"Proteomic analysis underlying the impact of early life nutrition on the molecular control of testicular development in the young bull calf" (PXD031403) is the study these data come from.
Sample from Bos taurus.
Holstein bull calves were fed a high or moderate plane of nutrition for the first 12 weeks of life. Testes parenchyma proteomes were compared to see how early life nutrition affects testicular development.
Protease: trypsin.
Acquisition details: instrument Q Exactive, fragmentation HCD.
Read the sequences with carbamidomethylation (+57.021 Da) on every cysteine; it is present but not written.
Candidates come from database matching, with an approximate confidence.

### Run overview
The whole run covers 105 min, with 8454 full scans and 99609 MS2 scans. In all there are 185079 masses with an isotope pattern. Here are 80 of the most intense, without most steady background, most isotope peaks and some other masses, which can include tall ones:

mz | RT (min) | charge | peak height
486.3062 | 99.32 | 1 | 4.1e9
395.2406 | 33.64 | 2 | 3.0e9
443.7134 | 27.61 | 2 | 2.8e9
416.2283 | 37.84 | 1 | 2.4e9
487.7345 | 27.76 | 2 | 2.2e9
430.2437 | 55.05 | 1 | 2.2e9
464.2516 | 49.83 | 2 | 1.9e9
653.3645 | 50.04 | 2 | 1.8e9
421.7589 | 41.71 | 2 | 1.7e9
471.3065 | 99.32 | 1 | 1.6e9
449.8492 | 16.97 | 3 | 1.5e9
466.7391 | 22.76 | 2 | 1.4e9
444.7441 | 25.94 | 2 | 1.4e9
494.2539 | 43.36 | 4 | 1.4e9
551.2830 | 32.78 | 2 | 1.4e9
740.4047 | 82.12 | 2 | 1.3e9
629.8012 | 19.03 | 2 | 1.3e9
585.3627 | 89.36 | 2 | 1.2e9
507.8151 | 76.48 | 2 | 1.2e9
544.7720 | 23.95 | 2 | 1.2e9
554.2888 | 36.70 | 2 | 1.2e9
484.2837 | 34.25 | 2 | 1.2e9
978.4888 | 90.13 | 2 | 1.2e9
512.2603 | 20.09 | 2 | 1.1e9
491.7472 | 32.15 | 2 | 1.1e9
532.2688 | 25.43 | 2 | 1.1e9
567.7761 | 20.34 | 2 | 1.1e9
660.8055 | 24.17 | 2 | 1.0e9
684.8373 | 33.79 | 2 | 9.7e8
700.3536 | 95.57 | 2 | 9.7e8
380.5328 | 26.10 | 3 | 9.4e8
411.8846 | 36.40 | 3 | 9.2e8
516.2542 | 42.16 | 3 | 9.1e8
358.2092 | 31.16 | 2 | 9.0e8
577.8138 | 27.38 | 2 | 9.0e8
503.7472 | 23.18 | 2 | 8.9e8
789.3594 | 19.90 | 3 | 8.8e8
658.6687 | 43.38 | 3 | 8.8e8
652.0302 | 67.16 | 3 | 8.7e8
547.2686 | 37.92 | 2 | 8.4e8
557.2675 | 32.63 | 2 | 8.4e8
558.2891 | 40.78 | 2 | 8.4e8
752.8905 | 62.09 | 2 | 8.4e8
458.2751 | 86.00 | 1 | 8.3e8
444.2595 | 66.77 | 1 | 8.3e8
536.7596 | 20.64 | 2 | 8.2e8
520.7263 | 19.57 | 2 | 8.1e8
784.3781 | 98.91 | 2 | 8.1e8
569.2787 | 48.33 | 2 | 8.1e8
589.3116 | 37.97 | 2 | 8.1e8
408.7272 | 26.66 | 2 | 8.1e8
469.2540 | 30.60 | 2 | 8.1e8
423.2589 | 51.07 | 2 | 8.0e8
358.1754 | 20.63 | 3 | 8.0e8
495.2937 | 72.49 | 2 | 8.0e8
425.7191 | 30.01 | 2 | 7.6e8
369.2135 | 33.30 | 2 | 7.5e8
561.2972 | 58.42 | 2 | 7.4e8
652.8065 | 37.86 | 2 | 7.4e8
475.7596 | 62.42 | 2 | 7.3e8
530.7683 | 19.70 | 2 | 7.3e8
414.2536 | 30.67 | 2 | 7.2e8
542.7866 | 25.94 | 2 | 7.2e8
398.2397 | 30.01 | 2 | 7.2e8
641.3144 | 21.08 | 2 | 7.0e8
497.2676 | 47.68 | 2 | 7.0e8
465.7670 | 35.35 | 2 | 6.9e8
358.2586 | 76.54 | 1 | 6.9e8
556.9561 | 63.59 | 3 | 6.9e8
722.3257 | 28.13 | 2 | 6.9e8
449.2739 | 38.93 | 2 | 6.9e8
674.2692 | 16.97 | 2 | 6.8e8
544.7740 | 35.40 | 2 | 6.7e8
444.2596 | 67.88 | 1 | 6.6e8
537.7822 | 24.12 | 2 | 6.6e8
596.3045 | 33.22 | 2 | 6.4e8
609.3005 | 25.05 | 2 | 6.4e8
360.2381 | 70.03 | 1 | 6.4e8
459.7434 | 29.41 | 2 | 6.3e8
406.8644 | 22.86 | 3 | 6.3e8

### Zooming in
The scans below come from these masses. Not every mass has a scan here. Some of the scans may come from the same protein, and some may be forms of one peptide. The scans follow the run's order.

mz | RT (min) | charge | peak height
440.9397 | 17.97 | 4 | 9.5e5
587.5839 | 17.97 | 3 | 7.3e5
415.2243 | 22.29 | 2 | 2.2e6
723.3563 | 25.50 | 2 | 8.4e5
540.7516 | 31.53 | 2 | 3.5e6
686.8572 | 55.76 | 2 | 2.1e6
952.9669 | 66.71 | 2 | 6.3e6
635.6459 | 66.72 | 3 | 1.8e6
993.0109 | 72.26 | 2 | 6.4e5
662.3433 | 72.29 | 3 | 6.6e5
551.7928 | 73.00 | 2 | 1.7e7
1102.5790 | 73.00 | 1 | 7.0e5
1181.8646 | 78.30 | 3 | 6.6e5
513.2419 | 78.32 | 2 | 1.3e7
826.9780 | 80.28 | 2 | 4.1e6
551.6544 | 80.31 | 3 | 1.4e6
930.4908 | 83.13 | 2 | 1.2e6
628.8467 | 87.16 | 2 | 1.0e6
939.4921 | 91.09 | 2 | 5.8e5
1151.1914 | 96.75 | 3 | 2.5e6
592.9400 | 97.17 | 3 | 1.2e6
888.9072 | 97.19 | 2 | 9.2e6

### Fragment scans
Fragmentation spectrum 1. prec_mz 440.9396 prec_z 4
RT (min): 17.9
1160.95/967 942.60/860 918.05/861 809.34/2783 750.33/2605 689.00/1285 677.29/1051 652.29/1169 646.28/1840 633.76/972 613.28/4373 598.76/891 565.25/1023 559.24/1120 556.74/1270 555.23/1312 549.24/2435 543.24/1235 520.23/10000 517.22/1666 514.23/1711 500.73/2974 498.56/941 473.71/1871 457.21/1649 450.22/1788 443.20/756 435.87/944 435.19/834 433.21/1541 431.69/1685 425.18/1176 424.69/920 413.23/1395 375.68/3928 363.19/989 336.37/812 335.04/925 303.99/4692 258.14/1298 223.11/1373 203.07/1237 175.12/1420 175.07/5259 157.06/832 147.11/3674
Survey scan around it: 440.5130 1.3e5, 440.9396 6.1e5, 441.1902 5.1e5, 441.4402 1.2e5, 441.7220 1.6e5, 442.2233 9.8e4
Peak identities: y13 3+ at 520.23, a2 at 175.07, y5 at 613.28, y6 2+ at 375.68, y1 at 147.11, y8 2+ at 500.73, y6 at 750.33, y14 3+ at 549.24, y4 at 450.22, y7 2+ at 457.21, y2-H2O at 258.14, b2 at 203.07, y9 2+ at 565.25, y3 at 363.19
Likeliest peptide: DSGRSEESYHYSSEK, 99%
Source protein: Double-stranded RNA-specific adenosine deaminase (ADAR, A0AAA9S255)

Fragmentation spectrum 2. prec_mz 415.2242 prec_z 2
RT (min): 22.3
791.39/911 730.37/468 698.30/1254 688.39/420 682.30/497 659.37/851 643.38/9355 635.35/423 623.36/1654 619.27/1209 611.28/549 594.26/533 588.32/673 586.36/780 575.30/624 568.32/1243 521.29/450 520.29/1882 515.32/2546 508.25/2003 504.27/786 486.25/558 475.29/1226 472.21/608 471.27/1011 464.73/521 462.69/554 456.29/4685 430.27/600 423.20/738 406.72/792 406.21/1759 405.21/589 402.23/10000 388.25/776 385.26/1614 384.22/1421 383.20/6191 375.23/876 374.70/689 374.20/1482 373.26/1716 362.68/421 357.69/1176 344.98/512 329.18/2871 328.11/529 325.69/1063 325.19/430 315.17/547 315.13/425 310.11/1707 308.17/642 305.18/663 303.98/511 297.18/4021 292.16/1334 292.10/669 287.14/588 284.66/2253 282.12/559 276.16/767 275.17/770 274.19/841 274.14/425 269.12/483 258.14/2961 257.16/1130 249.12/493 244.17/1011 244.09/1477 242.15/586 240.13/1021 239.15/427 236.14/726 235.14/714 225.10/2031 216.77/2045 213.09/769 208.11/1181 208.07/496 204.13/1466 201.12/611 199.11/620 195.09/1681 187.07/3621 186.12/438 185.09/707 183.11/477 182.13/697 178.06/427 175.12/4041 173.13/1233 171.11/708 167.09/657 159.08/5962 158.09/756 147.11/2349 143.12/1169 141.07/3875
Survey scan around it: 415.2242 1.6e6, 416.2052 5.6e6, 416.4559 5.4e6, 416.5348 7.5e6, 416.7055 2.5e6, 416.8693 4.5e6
Peak identities: y4 at 402.23, y7 at 643.38, a2 at 159.08, b2 at 187.07, y5 at 515.32, y1 at 147.11, b3 at 244.09, y2 at 204.13, y4-H2O at 384.22, y6 at 586.36, y3 at 305.18, a4 at 287.14, y2-H2O at 186.12, b4 at 315.13
Likeliest peptide: GEGALPTGK, 99%
Source protein: Metadherin (MTDH, Q24JZ4)
Further peaks fit a co-eluting peptide: AVASAPSVK, charge 2, m/z 415.24; its peaks: b2 at 171.11, b3 at 242.15, b4 at 329.18, y4 at 430.27, y7 at 659.37

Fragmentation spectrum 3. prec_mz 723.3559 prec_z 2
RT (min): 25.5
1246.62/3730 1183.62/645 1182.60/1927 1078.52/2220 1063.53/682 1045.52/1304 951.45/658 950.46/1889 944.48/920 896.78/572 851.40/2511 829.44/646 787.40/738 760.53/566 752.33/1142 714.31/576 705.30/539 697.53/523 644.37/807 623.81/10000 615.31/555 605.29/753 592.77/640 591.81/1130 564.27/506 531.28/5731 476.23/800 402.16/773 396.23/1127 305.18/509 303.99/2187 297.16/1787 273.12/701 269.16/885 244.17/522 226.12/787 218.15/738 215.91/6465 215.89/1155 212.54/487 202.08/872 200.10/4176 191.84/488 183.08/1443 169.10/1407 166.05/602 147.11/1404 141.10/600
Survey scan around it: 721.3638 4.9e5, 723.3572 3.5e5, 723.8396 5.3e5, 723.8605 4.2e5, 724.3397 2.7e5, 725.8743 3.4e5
Peak identities: y13 2+ at 623.81, b2 at 200.10, y13 at 1246.62, y8 at 851.40, y11 at 1078.52, y9 at 950.46, b3 at 297.16, b2-NH3 at 183.08, int PA at 169.10, y1 at 147.11, y7 at 752.33, y13-CH4SO 2+ at 591.81, int PAGAV at 396.23, a3 at 269.16, int SN at 202.08, int QP at 226.12, y6 at 605.29, y8-CH4SO at 787.40, y2 at 218.15, int SNA at 273.12, int PA-CO at 141.10
Likeliest peptide: AQPAGAVVM(+15.99)EGSNAK, 99%
Source protein: Pleiotropic regulator 1 (PLRG1, Q2KID6)

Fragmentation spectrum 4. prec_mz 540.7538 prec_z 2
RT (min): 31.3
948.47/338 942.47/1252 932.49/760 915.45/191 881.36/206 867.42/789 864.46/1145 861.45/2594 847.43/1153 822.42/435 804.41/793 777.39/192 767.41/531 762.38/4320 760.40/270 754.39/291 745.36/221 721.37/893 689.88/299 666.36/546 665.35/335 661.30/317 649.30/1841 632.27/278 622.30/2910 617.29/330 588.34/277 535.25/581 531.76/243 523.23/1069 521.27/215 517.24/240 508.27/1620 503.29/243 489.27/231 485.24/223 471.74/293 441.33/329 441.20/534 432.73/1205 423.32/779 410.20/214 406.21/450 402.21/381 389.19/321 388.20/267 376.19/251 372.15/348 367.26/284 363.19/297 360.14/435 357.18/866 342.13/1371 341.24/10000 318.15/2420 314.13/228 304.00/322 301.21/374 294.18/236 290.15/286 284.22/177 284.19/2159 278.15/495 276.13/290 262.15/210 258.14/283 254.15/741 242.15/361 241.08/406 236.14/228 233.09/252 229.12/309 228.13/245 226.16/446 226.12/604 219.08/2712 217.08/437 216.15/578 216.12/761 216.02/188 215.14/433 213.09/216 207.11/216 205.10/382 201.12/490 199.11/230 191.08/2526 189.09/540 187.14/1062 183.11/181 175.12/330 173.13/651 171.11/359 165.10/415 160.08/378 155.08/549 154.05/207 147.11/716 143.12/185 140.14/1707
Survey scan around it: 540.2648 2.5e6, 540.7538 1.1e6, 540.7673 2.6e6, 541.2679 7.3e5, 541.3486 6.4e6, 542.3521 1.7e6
Peak identities: y5 at 622.30, b3-H2O at 342.13, y4 at 523.23, y6 at 721.37, y7-H2O at 804.41, b4-H2O at 441.20, b3 at 360.14, y7 at 822.42, b2-H2O at 241.08, y1 at 175.12, y2 at 262.15
Likeliest peptide: (+42.01)-SETVVCTSR, 90%
Source protein: Vasodilator-stimulated phosphoprotein (VASP, Q2TA49)
Further peaks fit a co-eluting peptide: M(+15.99)AVLNEQMK, charge 2, m/z 540.27; its peaks: y1 at 147.11, b2 at 219.08, y2 at 278.15, b3 at 318.15, y3 at 406.21, y4 at 535.25, y5 at 649.30, y6 at 762.38, y7 at 861.45, y8 at 932.49

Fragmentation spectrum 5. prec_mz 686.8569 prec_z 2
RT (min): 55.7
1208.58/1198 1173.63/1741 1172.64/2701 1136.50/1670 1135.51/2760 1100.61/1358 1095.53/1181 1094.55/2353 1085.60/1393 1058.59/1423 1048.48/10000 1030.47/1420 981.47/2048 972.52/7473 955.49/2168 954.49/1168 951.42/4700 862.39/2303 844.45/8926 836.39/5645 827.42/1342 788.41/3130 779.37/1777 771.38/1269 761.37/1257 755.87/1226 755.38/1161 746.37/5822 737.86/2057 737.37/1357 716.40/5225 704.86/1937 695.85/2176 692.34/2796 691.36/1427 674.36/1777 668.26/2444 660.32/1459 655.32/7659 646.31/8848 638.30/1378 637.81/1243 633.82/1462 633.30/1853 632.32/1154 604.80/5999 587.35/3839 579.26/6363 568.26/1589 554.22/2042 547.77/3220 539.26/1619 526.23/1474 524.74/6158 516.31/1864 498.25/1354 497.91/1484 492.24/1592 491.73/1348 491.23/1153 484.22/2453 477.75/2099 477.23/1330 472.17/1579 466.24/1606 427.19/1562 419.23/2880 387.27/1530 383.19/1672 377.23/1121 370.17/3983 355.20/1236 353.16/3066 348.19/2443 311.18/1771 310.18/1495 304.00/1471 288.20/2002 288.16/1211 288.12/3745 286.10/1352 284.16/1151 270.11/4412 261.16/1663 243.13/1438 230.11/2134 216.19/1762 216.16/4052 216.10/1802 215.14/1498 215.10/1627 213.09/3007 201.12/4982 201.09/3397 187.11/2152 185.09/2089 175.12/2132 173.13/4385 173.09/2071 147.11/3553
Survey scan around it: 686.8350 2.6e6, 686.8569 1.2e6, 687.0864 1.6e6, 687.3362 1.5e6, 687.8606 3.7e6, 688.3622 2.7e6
Peak identities: y7 at 844.45, y8 at 972.52, y6 at 716.40, b3-H2O at 270.11, y5 at 587.35, b3 at 288.12, b2 at 201.09, y10 at 1172.64, y8-NH3 at 955.49, y1 at 175.12, y8-H2O 2+ at 477.75, a2 at 173.09, y2 at 288.20, y4 at 516.31, b4-H2O at 383.19, y3 at 387.27, y9 at 1085.60
Likeliest peptide: AESLQQEAEVLR, 99%
Source protein: Dynactin subunit 1 (DCTN1, A0A3Q1LJA4)
Further peaks fit a co-eluting peptide: TNHIGHTGYLNTVTVSPDGSLCASGGK, charge 4, m/z 686.58; its peaks: y1 at 147.11, b2 at 216.10, y3 at 261.16, y4 at 348.19, b3 at 353.16, y5 at 419.23, b4 at 466.24, y6 at 579.26, b6 at 660.32, y7 at 692.34, b7 at 761.37, y8 at 779.37, y9 at 836.39, y10 at 951.42, y11 at 1048.48, y12 at 1135.51, b11 at 1208.58

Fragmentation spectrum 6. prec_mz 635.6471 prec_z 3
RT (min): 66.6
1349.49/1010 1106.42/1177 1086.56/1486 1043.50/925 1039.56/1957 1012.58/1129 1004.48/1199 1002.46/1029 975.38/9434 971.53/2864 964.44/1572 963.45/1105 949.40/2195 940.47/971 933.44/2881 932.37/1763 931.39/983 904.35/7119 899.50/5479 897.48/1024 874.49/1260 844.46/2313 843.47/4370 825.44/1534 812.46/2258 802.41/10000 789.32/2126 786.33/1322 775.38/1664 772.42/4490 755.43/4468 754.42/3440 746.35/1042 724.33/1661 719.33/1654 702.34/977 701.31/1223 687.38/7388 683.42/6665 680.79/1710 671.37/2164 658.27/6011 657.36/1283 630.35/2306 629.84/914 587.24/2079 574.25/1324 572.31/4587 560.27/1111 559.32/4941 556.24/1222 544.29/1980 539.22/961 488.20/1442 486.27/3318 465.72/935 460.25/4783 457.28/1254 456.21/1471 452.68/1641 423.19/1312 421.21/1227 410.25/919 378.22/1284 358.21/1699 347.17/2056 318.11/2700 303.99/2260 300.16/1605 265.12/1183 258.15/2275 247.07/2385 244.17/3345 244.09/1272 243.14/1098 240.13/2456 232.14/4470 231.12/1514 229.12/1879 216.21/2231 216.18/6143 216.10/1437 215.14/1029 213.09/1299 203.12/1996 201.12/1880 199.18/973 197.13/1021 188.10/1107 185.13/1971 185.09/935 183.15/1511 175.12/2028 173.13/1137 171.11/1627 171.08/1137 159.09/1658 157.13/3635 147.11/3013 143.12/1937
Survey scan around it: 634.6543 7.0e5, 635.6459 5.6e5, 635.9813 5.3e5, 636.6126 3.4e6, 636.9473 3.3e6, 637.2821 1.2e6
Peak identities: y5 at 572.31, y7 at 772.42, y8 at 843.47, y7-H2O at 754.42, y2 at 244.17, y1 at 147.11, b9 at 949.40, y6 at 671.37, b9-NH3 at 932.37, y3 at 358.21, y8-H2O at 825.44, b2 at 216.10, b6 at 574.25, b8 at 786.33, y4 at 457.28, b6-H2O at 556.24, a2 at 188.10, b9-H2O at 931.39
Likeliest peptide: NTGTEAPDYLATVDVNPK, 99%
Source protein: Methanethiol oxidase (SELENBP1, Q2KJ32)
Further peaks fit a co-eluting peptide: RDAEDAMDAMDGAVLDGR, charge 3, m/z 636.61; its peaks: y1 at 175.12, y2 at 232.14, y3 at 347.17, y4 at 460.25, y5 at 559.32, b5 at 587.24, y7 at 687.38, b7 at 789.32, y8 at 802.41, b8 at 904.35, b9 at 975.38

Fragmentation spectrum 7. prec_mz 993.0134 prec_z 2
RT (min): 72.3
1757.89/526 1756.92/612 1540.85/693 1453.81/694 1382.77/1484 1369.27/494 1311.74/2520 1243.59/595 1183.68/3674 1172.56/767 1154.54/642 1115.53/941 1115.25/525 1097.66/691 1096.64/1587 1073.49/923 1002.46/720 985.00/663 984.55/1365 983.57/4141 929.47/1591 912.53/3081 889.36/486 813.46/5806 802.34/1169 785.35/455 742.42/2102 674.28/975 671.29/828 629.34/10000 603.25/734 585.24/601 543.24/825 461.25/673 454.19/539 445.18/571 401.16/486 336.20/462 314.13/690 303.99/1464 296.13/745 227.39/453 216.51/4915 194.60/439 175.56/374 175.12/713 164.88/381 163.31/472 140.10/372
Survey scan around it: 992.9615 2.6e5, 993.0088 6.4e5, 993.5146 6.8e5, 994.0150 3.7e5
Peak identities: y6 at 629.34, y8 at 813.46, y10 at 983.57, y12 at 1183.68, y9 at 912.53, y13 at 1311.74, y7 at 742.42, y11 at 1096.64, y14 at 1382.77, b8 at 802.34, b7 at 674.28, b11 at 1073.49, b12 at 1172.56, int PSE-H2O at 296.13, b6 at 603.25, b10 at 1002.46, y1 at 175.12, y15 at 1453.81, y16 at 1540.85, int PSE at 314.13, y4 at 461.25, b12-H2O at 1154.54, y18 at 1756.92, b6-H2O at 585.24, b13 at 1243.59, b4 at 445.18, b9 at 889.36
Likeliest peptide: MPSESAAQSLAVALPASQAR, 99%
Source protein: Pleiotropic regulator 1 (PLRG1, Q2KID6)

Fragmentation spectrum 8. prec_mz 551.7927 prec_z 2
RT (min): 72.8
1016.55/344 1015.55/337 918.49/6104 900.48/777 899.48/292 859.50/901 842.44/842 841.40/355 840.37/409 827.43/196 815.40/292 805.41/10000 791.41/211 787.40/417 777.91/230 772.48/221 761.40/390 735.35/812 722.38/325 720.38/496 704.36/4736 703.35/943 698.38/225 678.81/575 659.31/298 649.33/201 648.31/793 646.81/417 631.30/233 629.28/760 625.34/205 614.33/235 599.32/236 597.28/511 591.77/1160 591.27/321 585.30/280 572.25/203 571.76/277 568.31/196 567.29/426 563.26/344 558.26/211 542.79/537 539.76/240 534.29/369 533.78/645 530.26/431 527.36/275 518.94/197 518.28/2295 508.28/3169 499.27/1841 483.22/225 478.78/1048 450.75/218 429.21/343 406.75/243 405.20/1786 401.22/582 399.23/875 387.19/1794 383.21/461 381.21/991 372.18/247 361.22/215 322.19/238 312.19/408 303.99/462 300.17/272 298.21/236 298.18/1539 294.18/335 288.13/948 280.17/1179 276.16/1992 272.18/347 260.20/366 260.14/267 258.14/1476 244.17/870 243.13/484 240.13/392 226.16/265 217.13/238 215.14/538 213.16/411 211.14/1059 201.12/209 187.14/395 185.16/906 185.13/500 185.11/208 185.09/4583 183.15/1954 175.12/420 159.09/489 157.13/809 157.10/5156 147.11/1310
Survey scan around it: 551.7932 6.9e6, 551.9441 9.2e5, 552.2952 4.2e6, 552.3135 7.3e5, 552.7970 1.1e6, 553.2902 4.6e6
Peak identities: y6 at 805.41, y7 at 918.49, a2 at 157.10, y5 at 704.36, b2 at 185.09, y8 2+ at 508.28, y4 at 518.28, y2 at 276.16, int PL-CO at 183.15, y8-H2O 2+ at 499.27, y3-H2O at 387.19, y3 at 405.20, b3 at 298.18, y2-H2O at 258.14, y1 at 147.11, b3-H2O at 280.17, int PL at 211.14, b4-H2O at 381.21, int TW at 288.13, b4 at 399.23, y7-H2O at 900.48, int LTW at 401.22, int LT at 215.14, p-H2O 2+ at 542.79, immonium W at 159.09, int IE at 243.13, int LTW-H2O at 383.21, int TWIE at 530.26, b5-H2O at 567.29, y6-H2O at 787.40, int PLT at 312.19, int LT-CO at 187.14, int WI-CO at 272.18, y8 13C at 1016.55, int WIE at 429.21, y8 at 1015.55, int PLT-H2O at 294.18, b5 at 585.30, int WI at 300.17, int TW-CO at 260.14, int IEE at 372.18, b6 at 698.38, y7-H2O 2+ at 450.75, int WIEE at 558.26, b7 at 827.43
Likeliest peptide: SPLTWIEEK, 99%
Source protein: Biliverdin reductase A (BLVRA, A0AAA9T1Q1)

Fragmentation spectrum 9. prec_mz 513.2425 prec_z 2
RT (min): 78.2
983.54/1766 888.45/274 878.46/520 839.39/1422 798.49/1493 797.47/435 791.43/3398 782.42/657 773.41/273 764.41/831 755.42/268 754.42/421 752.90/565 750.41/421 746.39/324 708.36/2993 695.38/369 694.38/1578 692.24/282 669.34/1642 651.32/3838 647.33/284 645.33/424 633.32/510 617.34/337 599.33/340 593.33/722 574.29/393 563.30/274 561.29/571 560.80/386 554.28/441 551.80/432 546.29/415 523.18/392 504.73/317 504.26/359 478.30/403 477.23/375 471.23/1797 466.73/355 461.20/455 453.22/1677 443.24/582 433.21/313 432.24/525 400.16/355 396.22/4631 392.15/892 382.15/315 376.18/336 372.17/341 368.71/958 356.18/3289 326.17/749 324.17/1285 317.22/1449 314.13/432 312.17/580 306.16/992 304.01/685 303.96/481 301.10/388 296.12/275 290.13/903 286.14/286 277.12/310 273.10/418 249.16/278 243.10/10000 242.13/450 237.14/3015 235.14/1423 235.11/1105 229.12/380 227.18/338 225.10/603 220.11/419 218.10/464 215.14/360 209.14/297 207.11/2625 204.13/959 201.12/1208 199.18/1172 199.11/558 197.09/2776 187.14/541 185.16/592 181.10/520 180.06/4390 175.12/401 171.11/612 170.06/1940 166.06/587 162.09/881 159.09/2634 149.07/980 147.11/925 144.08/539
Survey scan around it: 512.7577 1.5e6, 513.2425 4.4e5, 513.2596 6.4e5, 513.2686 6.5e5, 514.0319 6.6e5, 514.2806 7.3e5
Peak identities: y6 at 708.36, immonium W at 159.09, y3 at 317.22, y7 at 839.39, y2 at 204.13, y1 at 147.11, a2 at 290.13, y5 at 561.29, y4 at 432.24, p-NH3 2+ at 504.73
Likeliest peptide: WMFEDIGK, 90%
Source protein: Probable cystatin-15 (Q2NKZ5)

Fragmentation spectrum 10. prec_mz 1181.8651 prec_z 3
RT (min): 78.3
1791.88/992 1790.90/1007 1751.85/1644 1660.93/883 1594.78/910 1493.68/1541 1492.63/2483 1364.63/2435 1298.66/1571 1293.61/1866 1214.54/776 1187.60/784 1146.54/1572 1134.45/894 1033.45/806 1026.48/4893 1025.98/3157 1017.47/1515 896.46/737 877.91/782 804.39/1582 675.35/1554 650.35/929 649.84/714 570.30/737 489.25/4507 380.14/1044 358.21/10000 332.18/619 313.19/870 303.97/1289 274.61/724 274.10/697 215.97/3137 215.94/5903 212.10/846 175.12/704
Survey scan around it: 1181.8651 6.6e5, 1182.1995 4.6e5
Peak identities: y3 at 358.21, y19 2+ 13C at 1026.48, y4 at 489.25, y19 2+ at 1025.98, b15 at 1492.63, y12 at 1364.63, y11 at 1293.61, y7 at 804.39, y10 at 1146.54, y6 at 675.35, y13 at 1493.68, y19-NH3 2+ at 1017.47, b3 at 313.19, int PN at 212.10, b6 at 570.30
Likeliest peptide: ALQGEATSSTSSEDQPGSTNTEAFDNLESVMPNK at M+1, 90%
Source protein: Double-stranded RNA-specific adenosine deaminase (ADAR, A0AAA9S255)

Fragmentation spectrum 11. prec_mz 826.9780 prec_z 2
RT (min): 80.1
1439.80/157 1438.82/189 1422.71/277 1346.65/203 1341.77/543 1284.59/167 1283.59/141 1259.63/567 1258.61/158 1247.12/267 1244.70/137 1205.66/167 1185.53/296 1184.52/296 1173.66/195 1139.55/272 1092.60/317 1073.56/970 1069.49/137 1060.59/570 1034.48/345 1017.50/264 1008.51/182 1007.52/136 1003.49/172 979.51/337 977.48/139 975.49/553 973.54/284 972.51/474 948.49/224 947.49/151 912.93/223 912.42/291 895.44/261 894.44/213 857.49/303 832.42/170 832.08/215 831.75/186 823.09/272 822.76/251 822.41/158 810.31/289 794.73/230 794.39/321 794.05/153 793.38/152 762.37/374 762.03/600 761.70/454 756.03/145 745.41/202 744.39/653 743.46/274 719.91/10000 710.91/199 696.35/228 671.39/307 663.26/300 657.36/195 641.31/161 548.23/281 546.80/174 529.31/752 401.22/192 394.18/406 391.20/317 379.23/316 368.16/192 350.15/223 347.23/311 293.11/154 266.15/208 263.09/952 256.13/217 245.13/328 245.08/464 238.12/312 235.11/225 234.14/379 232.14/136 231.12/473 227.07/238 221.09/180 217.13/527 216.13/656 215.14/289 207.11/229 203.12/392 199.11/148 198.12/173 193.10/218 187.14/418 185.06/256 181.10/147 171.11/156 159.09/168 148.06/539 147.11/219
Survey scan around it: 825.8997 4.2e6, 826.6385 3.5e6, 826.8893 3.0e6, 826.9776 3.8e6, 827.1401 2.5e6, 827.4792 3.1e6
Peak identities: y14 2+ at 719.91, y2-H2O at 216.13, y10 at 1060.59, y13 at 1341.77, a2 at 187.14, y2 at 234.14, int LPPA at 379.23, y3 at 347.23, y13 2+ at 671.39, b2 at 215.14, y7 at 743.46, y1 at 147.11, int PPA at 266.15, y14-H2O 2+ at 710.91, y11 at 1173.66, y14 at 1438.82, y12 at 1244.70
Likeliest peptide: TLPPAISTEPSVILSK, 99%
Source protein: Metadherin (MTDH, Q24JZ4)
Further peaks fit a co-eluting peptide: MVYWTDISQPSIGR, charge 2, m/z 826.91; its peaks: b2 at 231.12, y2 at 232.14, b3 at 394.18, y5 at 529.31, y6 at 657.36, y8 at 857.49, y9 at 972.51, y10 at 1073.56, y11 at 1259.63, y12 at 1422.71

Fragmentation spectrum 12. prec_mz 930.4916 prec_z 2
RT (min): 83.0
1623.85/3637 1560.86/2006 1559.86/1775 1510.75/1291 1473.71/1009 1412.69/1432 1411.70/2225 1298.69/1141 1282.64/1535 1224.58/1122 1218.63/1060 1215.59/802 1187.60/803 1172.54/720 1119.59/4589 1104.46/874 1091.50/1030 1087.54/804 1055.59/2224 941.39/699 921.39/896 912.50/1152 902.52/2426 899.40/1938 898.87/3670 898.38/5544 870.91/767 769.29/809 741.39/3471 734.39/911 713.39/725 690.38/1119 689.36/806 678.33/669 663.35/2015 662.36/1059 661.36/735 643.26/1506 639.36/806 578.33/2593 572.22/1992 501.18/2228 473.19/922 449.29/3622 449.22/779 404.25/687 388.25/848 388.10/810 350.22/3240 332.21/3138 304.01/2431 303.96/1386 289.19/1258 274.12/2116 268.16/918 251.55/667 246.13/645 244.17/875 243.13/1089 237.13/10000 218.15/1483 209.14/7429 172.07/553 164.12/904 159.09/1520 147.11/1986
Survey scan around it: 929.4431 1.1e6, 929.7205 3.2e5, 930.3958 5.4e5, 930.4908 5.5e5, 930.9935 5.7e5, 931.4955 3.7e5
Peak identities: b2 at 237.13, a2 at 209.14, y10 at 1119.59, y14 at 1623.85, b4 at 449.29, b6 at 741.39, b3 at 350.22, b3-H2O at 332.21, b5 at 578.33, y12 at 1411.70, y10-CH4SO at 1055.59, int SW at 274.12, y1 at 147.11, y11 at 1282.64, immonium W at 159.09, y2 at 218.15, y13 at 1510.75, y3 at 289.19, y4 at 388.25, y6 at 661.36, a6 at 713.39
Likeliest peptide: HVLVEYPM(+15.99)TLSWVAAK, 99%
Source protein: Biliverdin reductase A (BLVRA, A0AAA9T1Q1)

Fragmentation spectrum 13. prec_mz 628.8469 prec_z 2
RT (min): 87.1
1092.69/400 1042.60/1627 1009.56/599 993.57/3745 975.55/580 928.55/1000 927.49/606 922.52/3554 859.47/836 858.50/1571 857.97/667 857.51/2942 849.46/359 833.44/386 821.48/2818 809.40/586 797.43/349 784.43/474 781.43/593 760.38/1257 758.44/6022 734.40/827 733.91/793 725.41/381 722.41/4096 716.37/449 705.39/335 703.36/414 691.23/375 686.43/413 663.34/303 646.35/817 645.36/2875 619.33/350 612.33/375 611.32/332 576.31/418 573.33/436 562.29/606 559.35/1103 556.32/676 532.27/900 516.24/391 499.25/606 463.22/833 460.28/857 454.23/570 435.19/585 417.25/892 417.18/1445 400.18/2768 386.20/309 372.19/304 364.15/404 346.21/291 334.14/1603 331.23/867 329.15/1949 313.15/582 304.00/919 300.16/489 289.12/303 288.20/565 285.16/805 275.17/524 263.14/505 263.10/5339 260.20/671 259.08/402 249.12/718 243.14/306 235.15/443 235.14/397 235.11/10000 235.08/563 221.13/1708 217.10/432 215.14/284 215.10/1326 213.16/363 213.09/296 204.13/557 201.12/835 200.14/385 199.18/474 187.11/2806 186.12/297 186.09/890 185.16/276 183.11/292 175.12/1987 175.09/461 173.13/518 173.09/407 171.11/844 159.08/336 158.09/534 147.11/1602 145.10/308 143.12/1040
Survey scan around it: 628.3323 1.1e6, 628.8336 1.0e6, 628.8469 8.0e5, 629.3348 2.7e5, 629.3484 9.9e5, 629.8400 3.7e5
Peak identities: y6 at 758.44, y7 at 857.51, y5 at 645.36, a2 at 187.11, b4 at 400.18, y1 at 175.12, b3 at 329.15, y9 at 1042.60, b2 at 215.10, y8 at 928.55, y4 at 532.27, y3 at 417.25, int VNA at 285.16, b5 at 499.25, y1-NH3 at 158.09, b7 at 725.41, b6 at 612.33, a4 at 372.19
Likeliest peptide: DVNAVLIDLER, 99%
Source protein: Double-stranded RNA-specific adenosine deaminase (ADAR, A0AAA9S255)
Further peaks fit a co-eluting peptide: DFATVYVEAIK, charge 2, m/z 628.33; its peaks: y1 at 147.11, y2 at 260.20, b2 at 263.10, y3 at 331.23, b3 at 334.14, b4 at 435.19, y4 at 460.28, y5 at 559.35, y6 at 722.41, y7 at 821.48, y8 at 922.52, y9 at 993.57

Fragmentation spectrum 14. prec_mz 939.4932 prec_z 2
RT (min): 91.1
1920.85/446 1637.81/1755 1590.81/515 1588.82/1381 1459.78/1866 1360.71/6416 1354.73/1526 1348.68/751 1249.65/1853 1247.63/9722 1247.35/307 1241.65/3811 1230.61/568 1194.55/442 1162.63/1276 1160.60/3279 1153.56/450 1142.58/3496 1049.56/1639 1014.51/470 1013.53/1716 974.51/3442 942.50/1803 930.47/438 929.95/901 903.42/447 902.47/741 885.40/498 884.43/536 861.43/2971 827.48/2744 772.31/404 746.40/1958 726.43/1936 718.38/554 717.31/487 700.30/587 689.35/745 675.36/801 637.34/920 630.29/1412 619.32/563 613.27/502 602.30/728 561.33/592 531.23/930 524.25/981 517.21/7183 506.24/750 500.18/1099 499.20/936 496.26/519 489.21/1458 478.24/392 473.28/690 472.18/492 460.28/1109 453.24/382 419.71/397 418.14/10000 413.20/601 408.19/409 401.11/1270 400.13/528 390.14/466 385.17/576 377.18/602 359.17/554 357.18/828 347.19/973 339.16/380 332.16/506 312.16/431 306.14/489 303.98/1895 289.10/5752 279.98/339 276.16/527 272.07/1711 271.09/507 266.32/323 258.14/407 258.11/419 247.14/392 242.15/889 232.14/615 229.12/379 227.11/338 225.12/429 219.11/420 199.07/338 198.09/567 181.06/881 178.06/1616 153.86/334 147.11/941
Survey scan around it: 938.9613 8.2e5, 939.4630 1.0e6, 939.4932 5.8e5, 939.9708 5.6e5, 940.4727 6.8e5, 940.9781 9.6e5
Peak identities: y12 at 1241.65, y11 at 1142.58, y8 at 827.48, y7 at 726.43, y9 at 942.50, y10 at 1013.53, y13 at 1354.73, b5 at 524.25, b6 at 637.34, b5-H2O at 506.24, y4 at 473.28, y2 at 232.14, b4 at 377.18, b6-H2O at 619.32, b7-H2O at 718.38, b4-H2O at 359.17, a5 at 496.26, b2 at 219.11
Likeliest peptide: AFTGFIVEADTPGVQIGR, 99%
Source protein: Medium-chain specific acyl-CoA dehydrogenase, mitochondrial (ACADM, Q3SZB4)

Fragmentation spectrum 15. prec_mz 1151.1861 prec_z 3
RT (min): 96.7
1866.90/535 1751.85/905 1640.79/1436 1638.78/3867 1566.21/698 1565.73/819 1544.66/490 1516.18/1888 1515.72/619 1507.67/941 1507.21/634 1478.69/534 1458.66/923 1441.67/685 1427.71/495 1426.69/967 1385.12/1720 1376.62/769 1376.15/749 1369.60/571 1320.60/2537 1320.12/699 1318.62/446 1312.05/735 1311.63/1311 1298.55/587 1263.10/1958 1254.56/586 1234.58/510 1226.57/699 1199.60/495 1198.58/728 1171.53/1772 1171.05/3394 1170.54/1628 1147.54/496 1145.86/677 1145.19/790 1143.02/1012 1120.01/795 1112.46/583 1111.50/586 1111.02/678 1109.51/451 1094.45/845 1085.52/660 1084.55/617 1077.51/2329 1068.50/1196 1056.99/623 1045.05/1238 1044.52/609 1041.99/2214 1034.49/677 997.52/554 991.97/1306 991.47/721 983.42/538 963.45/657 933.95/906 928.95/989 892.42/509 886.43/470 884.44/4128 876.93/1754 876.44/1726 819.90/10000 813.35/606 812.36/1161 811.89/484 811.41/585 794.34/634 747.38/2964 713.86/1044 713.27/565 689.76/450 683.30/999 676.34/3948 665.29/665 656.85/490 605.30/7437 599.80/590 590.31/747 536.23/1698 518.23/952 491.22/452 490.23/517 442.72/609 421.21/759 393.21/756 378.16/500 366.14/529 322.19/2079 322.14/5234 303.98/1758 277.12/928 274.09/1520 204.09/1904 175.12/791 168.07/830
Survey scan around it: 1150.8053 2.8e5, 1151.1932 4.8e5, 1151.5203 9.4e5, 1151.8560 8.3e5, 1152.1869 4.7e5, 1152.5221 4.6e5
Peak identities: y15 2+ at 819.90, y5 at 605.30, b3 at 322.14, y8 at 884.44, y6 at 676.34, y15 at 1638.78, y21 2+ 13C at 1171.05, y7 at 747.38, y24 2+ at 1320.60, y20 2+ at 1077.51, y19 2+ at 1041.99, y2 at 322.19, y23 2+ at 1263.10, y27 2+ at 1516.18, y16 2+ at 876.44, y25 2+ at 1385.12, b5 at 536.23, y21 2+ at 1170.54, y18 2+ 13C at 991.97, y20-H2O 2+ at 1068.50, b7 at 812.36, y13 2+ at 713.86, b6 at 683.30, y13 at 1426.69, b5-H2O at 518.23, y27-NH3 2+ at 1507.67, int FE at 277.12, y26 2+ at 1458.66, y17 2+ at 933.95, y16 at 1751.85, b10-H2O at 1094.45, y28 2+ at 1565.73, y1 at 175.12, p-H2O 3+ at 1145.19, y25-NH3 2+ at 1376.62, b4 at 421.21, a4 at 393.21, y11 at 1198.58, y18 2+ at 991.47, b6-H2O at 665.29, b7-H2O at 794.34, y10 at 1084.55, y8 2+ at 442.72, y11 2+ at 599.80, b11 at 1298.55, y23-NH3 2+ at 1254.56, b10 at 1112.46, y9 at 997.52, y17 at 1866.90, y22 2+ at 1234.58, int YVD at 378.16, y4-NH3 at 491.22
Likeliest peptide: TGYVDFEN(+0.98)GQWATDDIPDDLNSIHAAPGEFR, 98%
Source protein: Double-stranded RNA-specific adenosine deaminase (ADAR, A0AAA9S255)

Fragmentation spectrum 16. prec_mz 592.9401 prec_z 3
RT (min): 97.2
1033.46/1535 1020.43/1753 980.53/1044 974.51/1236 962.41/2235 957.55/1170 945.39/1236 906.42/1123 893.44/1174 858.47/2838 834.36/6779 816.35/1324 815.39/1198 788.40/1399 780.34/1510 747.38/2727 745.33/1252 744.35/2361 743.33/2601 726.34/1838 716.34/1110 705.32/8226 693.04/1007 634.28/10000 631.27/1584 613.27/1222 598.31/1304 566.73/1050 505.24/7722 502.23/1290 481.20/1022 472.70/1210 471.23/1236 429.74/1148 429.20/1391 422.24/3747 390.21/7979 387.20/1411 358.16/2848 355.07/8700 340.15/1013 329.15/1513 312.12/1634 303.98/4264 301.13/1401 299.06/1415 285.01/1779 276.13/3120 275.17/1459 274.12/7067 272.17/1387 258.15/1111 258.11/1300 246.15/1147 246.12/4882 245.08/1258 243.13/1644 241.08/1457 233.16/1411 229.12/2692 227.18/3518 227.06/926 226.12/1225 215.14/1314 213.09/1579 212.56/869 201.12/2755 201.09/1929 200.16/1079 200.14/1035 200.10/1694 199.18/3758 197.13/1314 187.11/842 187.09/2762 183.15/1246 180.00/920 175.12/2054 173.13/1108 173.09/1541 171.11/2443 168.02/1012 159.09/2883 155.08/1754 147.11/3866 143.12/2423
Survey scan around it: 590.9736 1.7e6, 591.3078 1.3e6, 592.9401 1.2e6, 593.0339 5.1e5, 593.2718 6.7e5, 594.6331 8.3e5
Peak identities: y6 at 634.28, y7 at 705.32, y4 at 390.21, y5 at 505.24, b2 at 274.12, y8 at 834.36, a2 at 246.12, immonium W at 159.09, int LDE at 358.16, b6 at 744.35, y9 at 962.41, y1 at 175.12, b6-H2O at 726.34, b5 at 631.27, y10 at 1033.46, int AQE at 329.15, b3 at 387.20, int DELA at 429.20, y8-H2O at 816.35, b4 at 502.23, y9-NH3 at 945.39, b5-H2O at 613.27, y9-H2O 2+ at 472.70, b7 at 815.39, y2 at 246.15, int LDE-H2O at 340.15
Likeliest peptide: SWLDELAQEAEDGSAR, 99%
Source protein: Metadherin (MTDH, Q24JZ4)

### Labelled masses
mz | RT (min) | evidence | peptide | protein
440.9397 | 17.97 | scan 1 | DSGRSEESYHYSSEK | ADAR
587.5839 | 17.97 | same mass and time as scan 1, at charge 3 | DSGRSEESYHYSSEK | ADAR
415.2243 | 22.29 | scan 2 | GEGALPTGK | MTDH
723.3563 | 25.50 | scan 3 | AQPAGAVVM(+15.99)EGSNAK | PLRG1
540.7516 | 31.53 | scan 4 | (+42.01)-SETVVCTSR | VASP
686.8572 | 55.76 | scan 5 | AESLQQEAEVLR | DCTN1
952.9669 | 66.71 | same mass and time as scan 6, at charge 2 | NTGTEAPDYLATVDVNPK | SELENBP1
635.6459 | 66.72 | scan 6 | NTGTEAPDYLATVDVNPK | SELENBP1
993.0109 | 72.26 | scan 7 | MPSESAAQSLAVALPASQAR | PLRG1
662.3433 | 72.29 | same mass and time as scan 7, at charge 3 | MPSESAAQSLAVALPASQAR | PLRG1
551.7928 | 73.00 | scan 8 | SPLTWIEEK | BLVRA
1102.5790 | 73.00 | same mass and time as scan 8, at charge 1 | SPLTWIEEK | BLVRA
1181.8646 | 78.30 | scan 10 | ALQGEATSSTSSEDQPGSTNTEAFDNLESVMPNK at M+1 | ADAR
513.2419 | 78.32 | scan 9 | WMFEDIGK | Probable cystatin-15 (Q2NKZ5)
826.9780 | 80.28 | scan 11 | TLPPAISTEPSVILSK | MTDH
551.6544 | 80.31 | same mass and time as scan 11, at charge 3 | TLPPAISTEPSVILSK | MTDH
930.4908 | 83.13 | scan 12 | HVLVEYPM(+15.99)TLSWVAAK | BLVRA
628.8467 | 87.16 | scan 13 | DVNAVLIDLER | ADAR
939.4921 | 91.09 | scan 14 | AFTGFIVEADTPGVQIGR | ACADM
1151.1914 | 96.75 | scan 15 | TGYVDFEN(+0.98)GQWATDDIPDDLNSIHAAPGEFR | ADAR
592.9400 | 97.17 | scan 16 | SWLDELAQEAEDGSAR | MTDH
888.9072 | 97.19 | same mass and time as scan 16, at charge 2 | SWLDELAQEAEDGSAR | MTDH

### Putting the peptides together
- Scans 1, 10, 13 and 15: 4 peptides of Double-stranded RNA-specific adenosine deaminase (ADAR, A0AAA9S255). These scans cover residues 353-363, 469-499, 602-616 and 704-737 of its 1251 residues.
- Scans 2, 11 and 16: 3 peptides of Metadherin (MTDH, Q24JZ4). These scans cover residues 5-20, 434-442 and 512-527 of its 583 residues.
- Scans 3 and 7: 2 peptides of Pleiotropic regulator 1 (PLRG1, Q2KID6). These scans cover residues 117-136 and 158-172 of its 513 residues.
- Scans 8 and 12: 2 peptides of Biliverdin reductase A (BLVRA, A0AAA9T1Q1). These scans cover residues 117-132 and 235-243 of its 320 residues.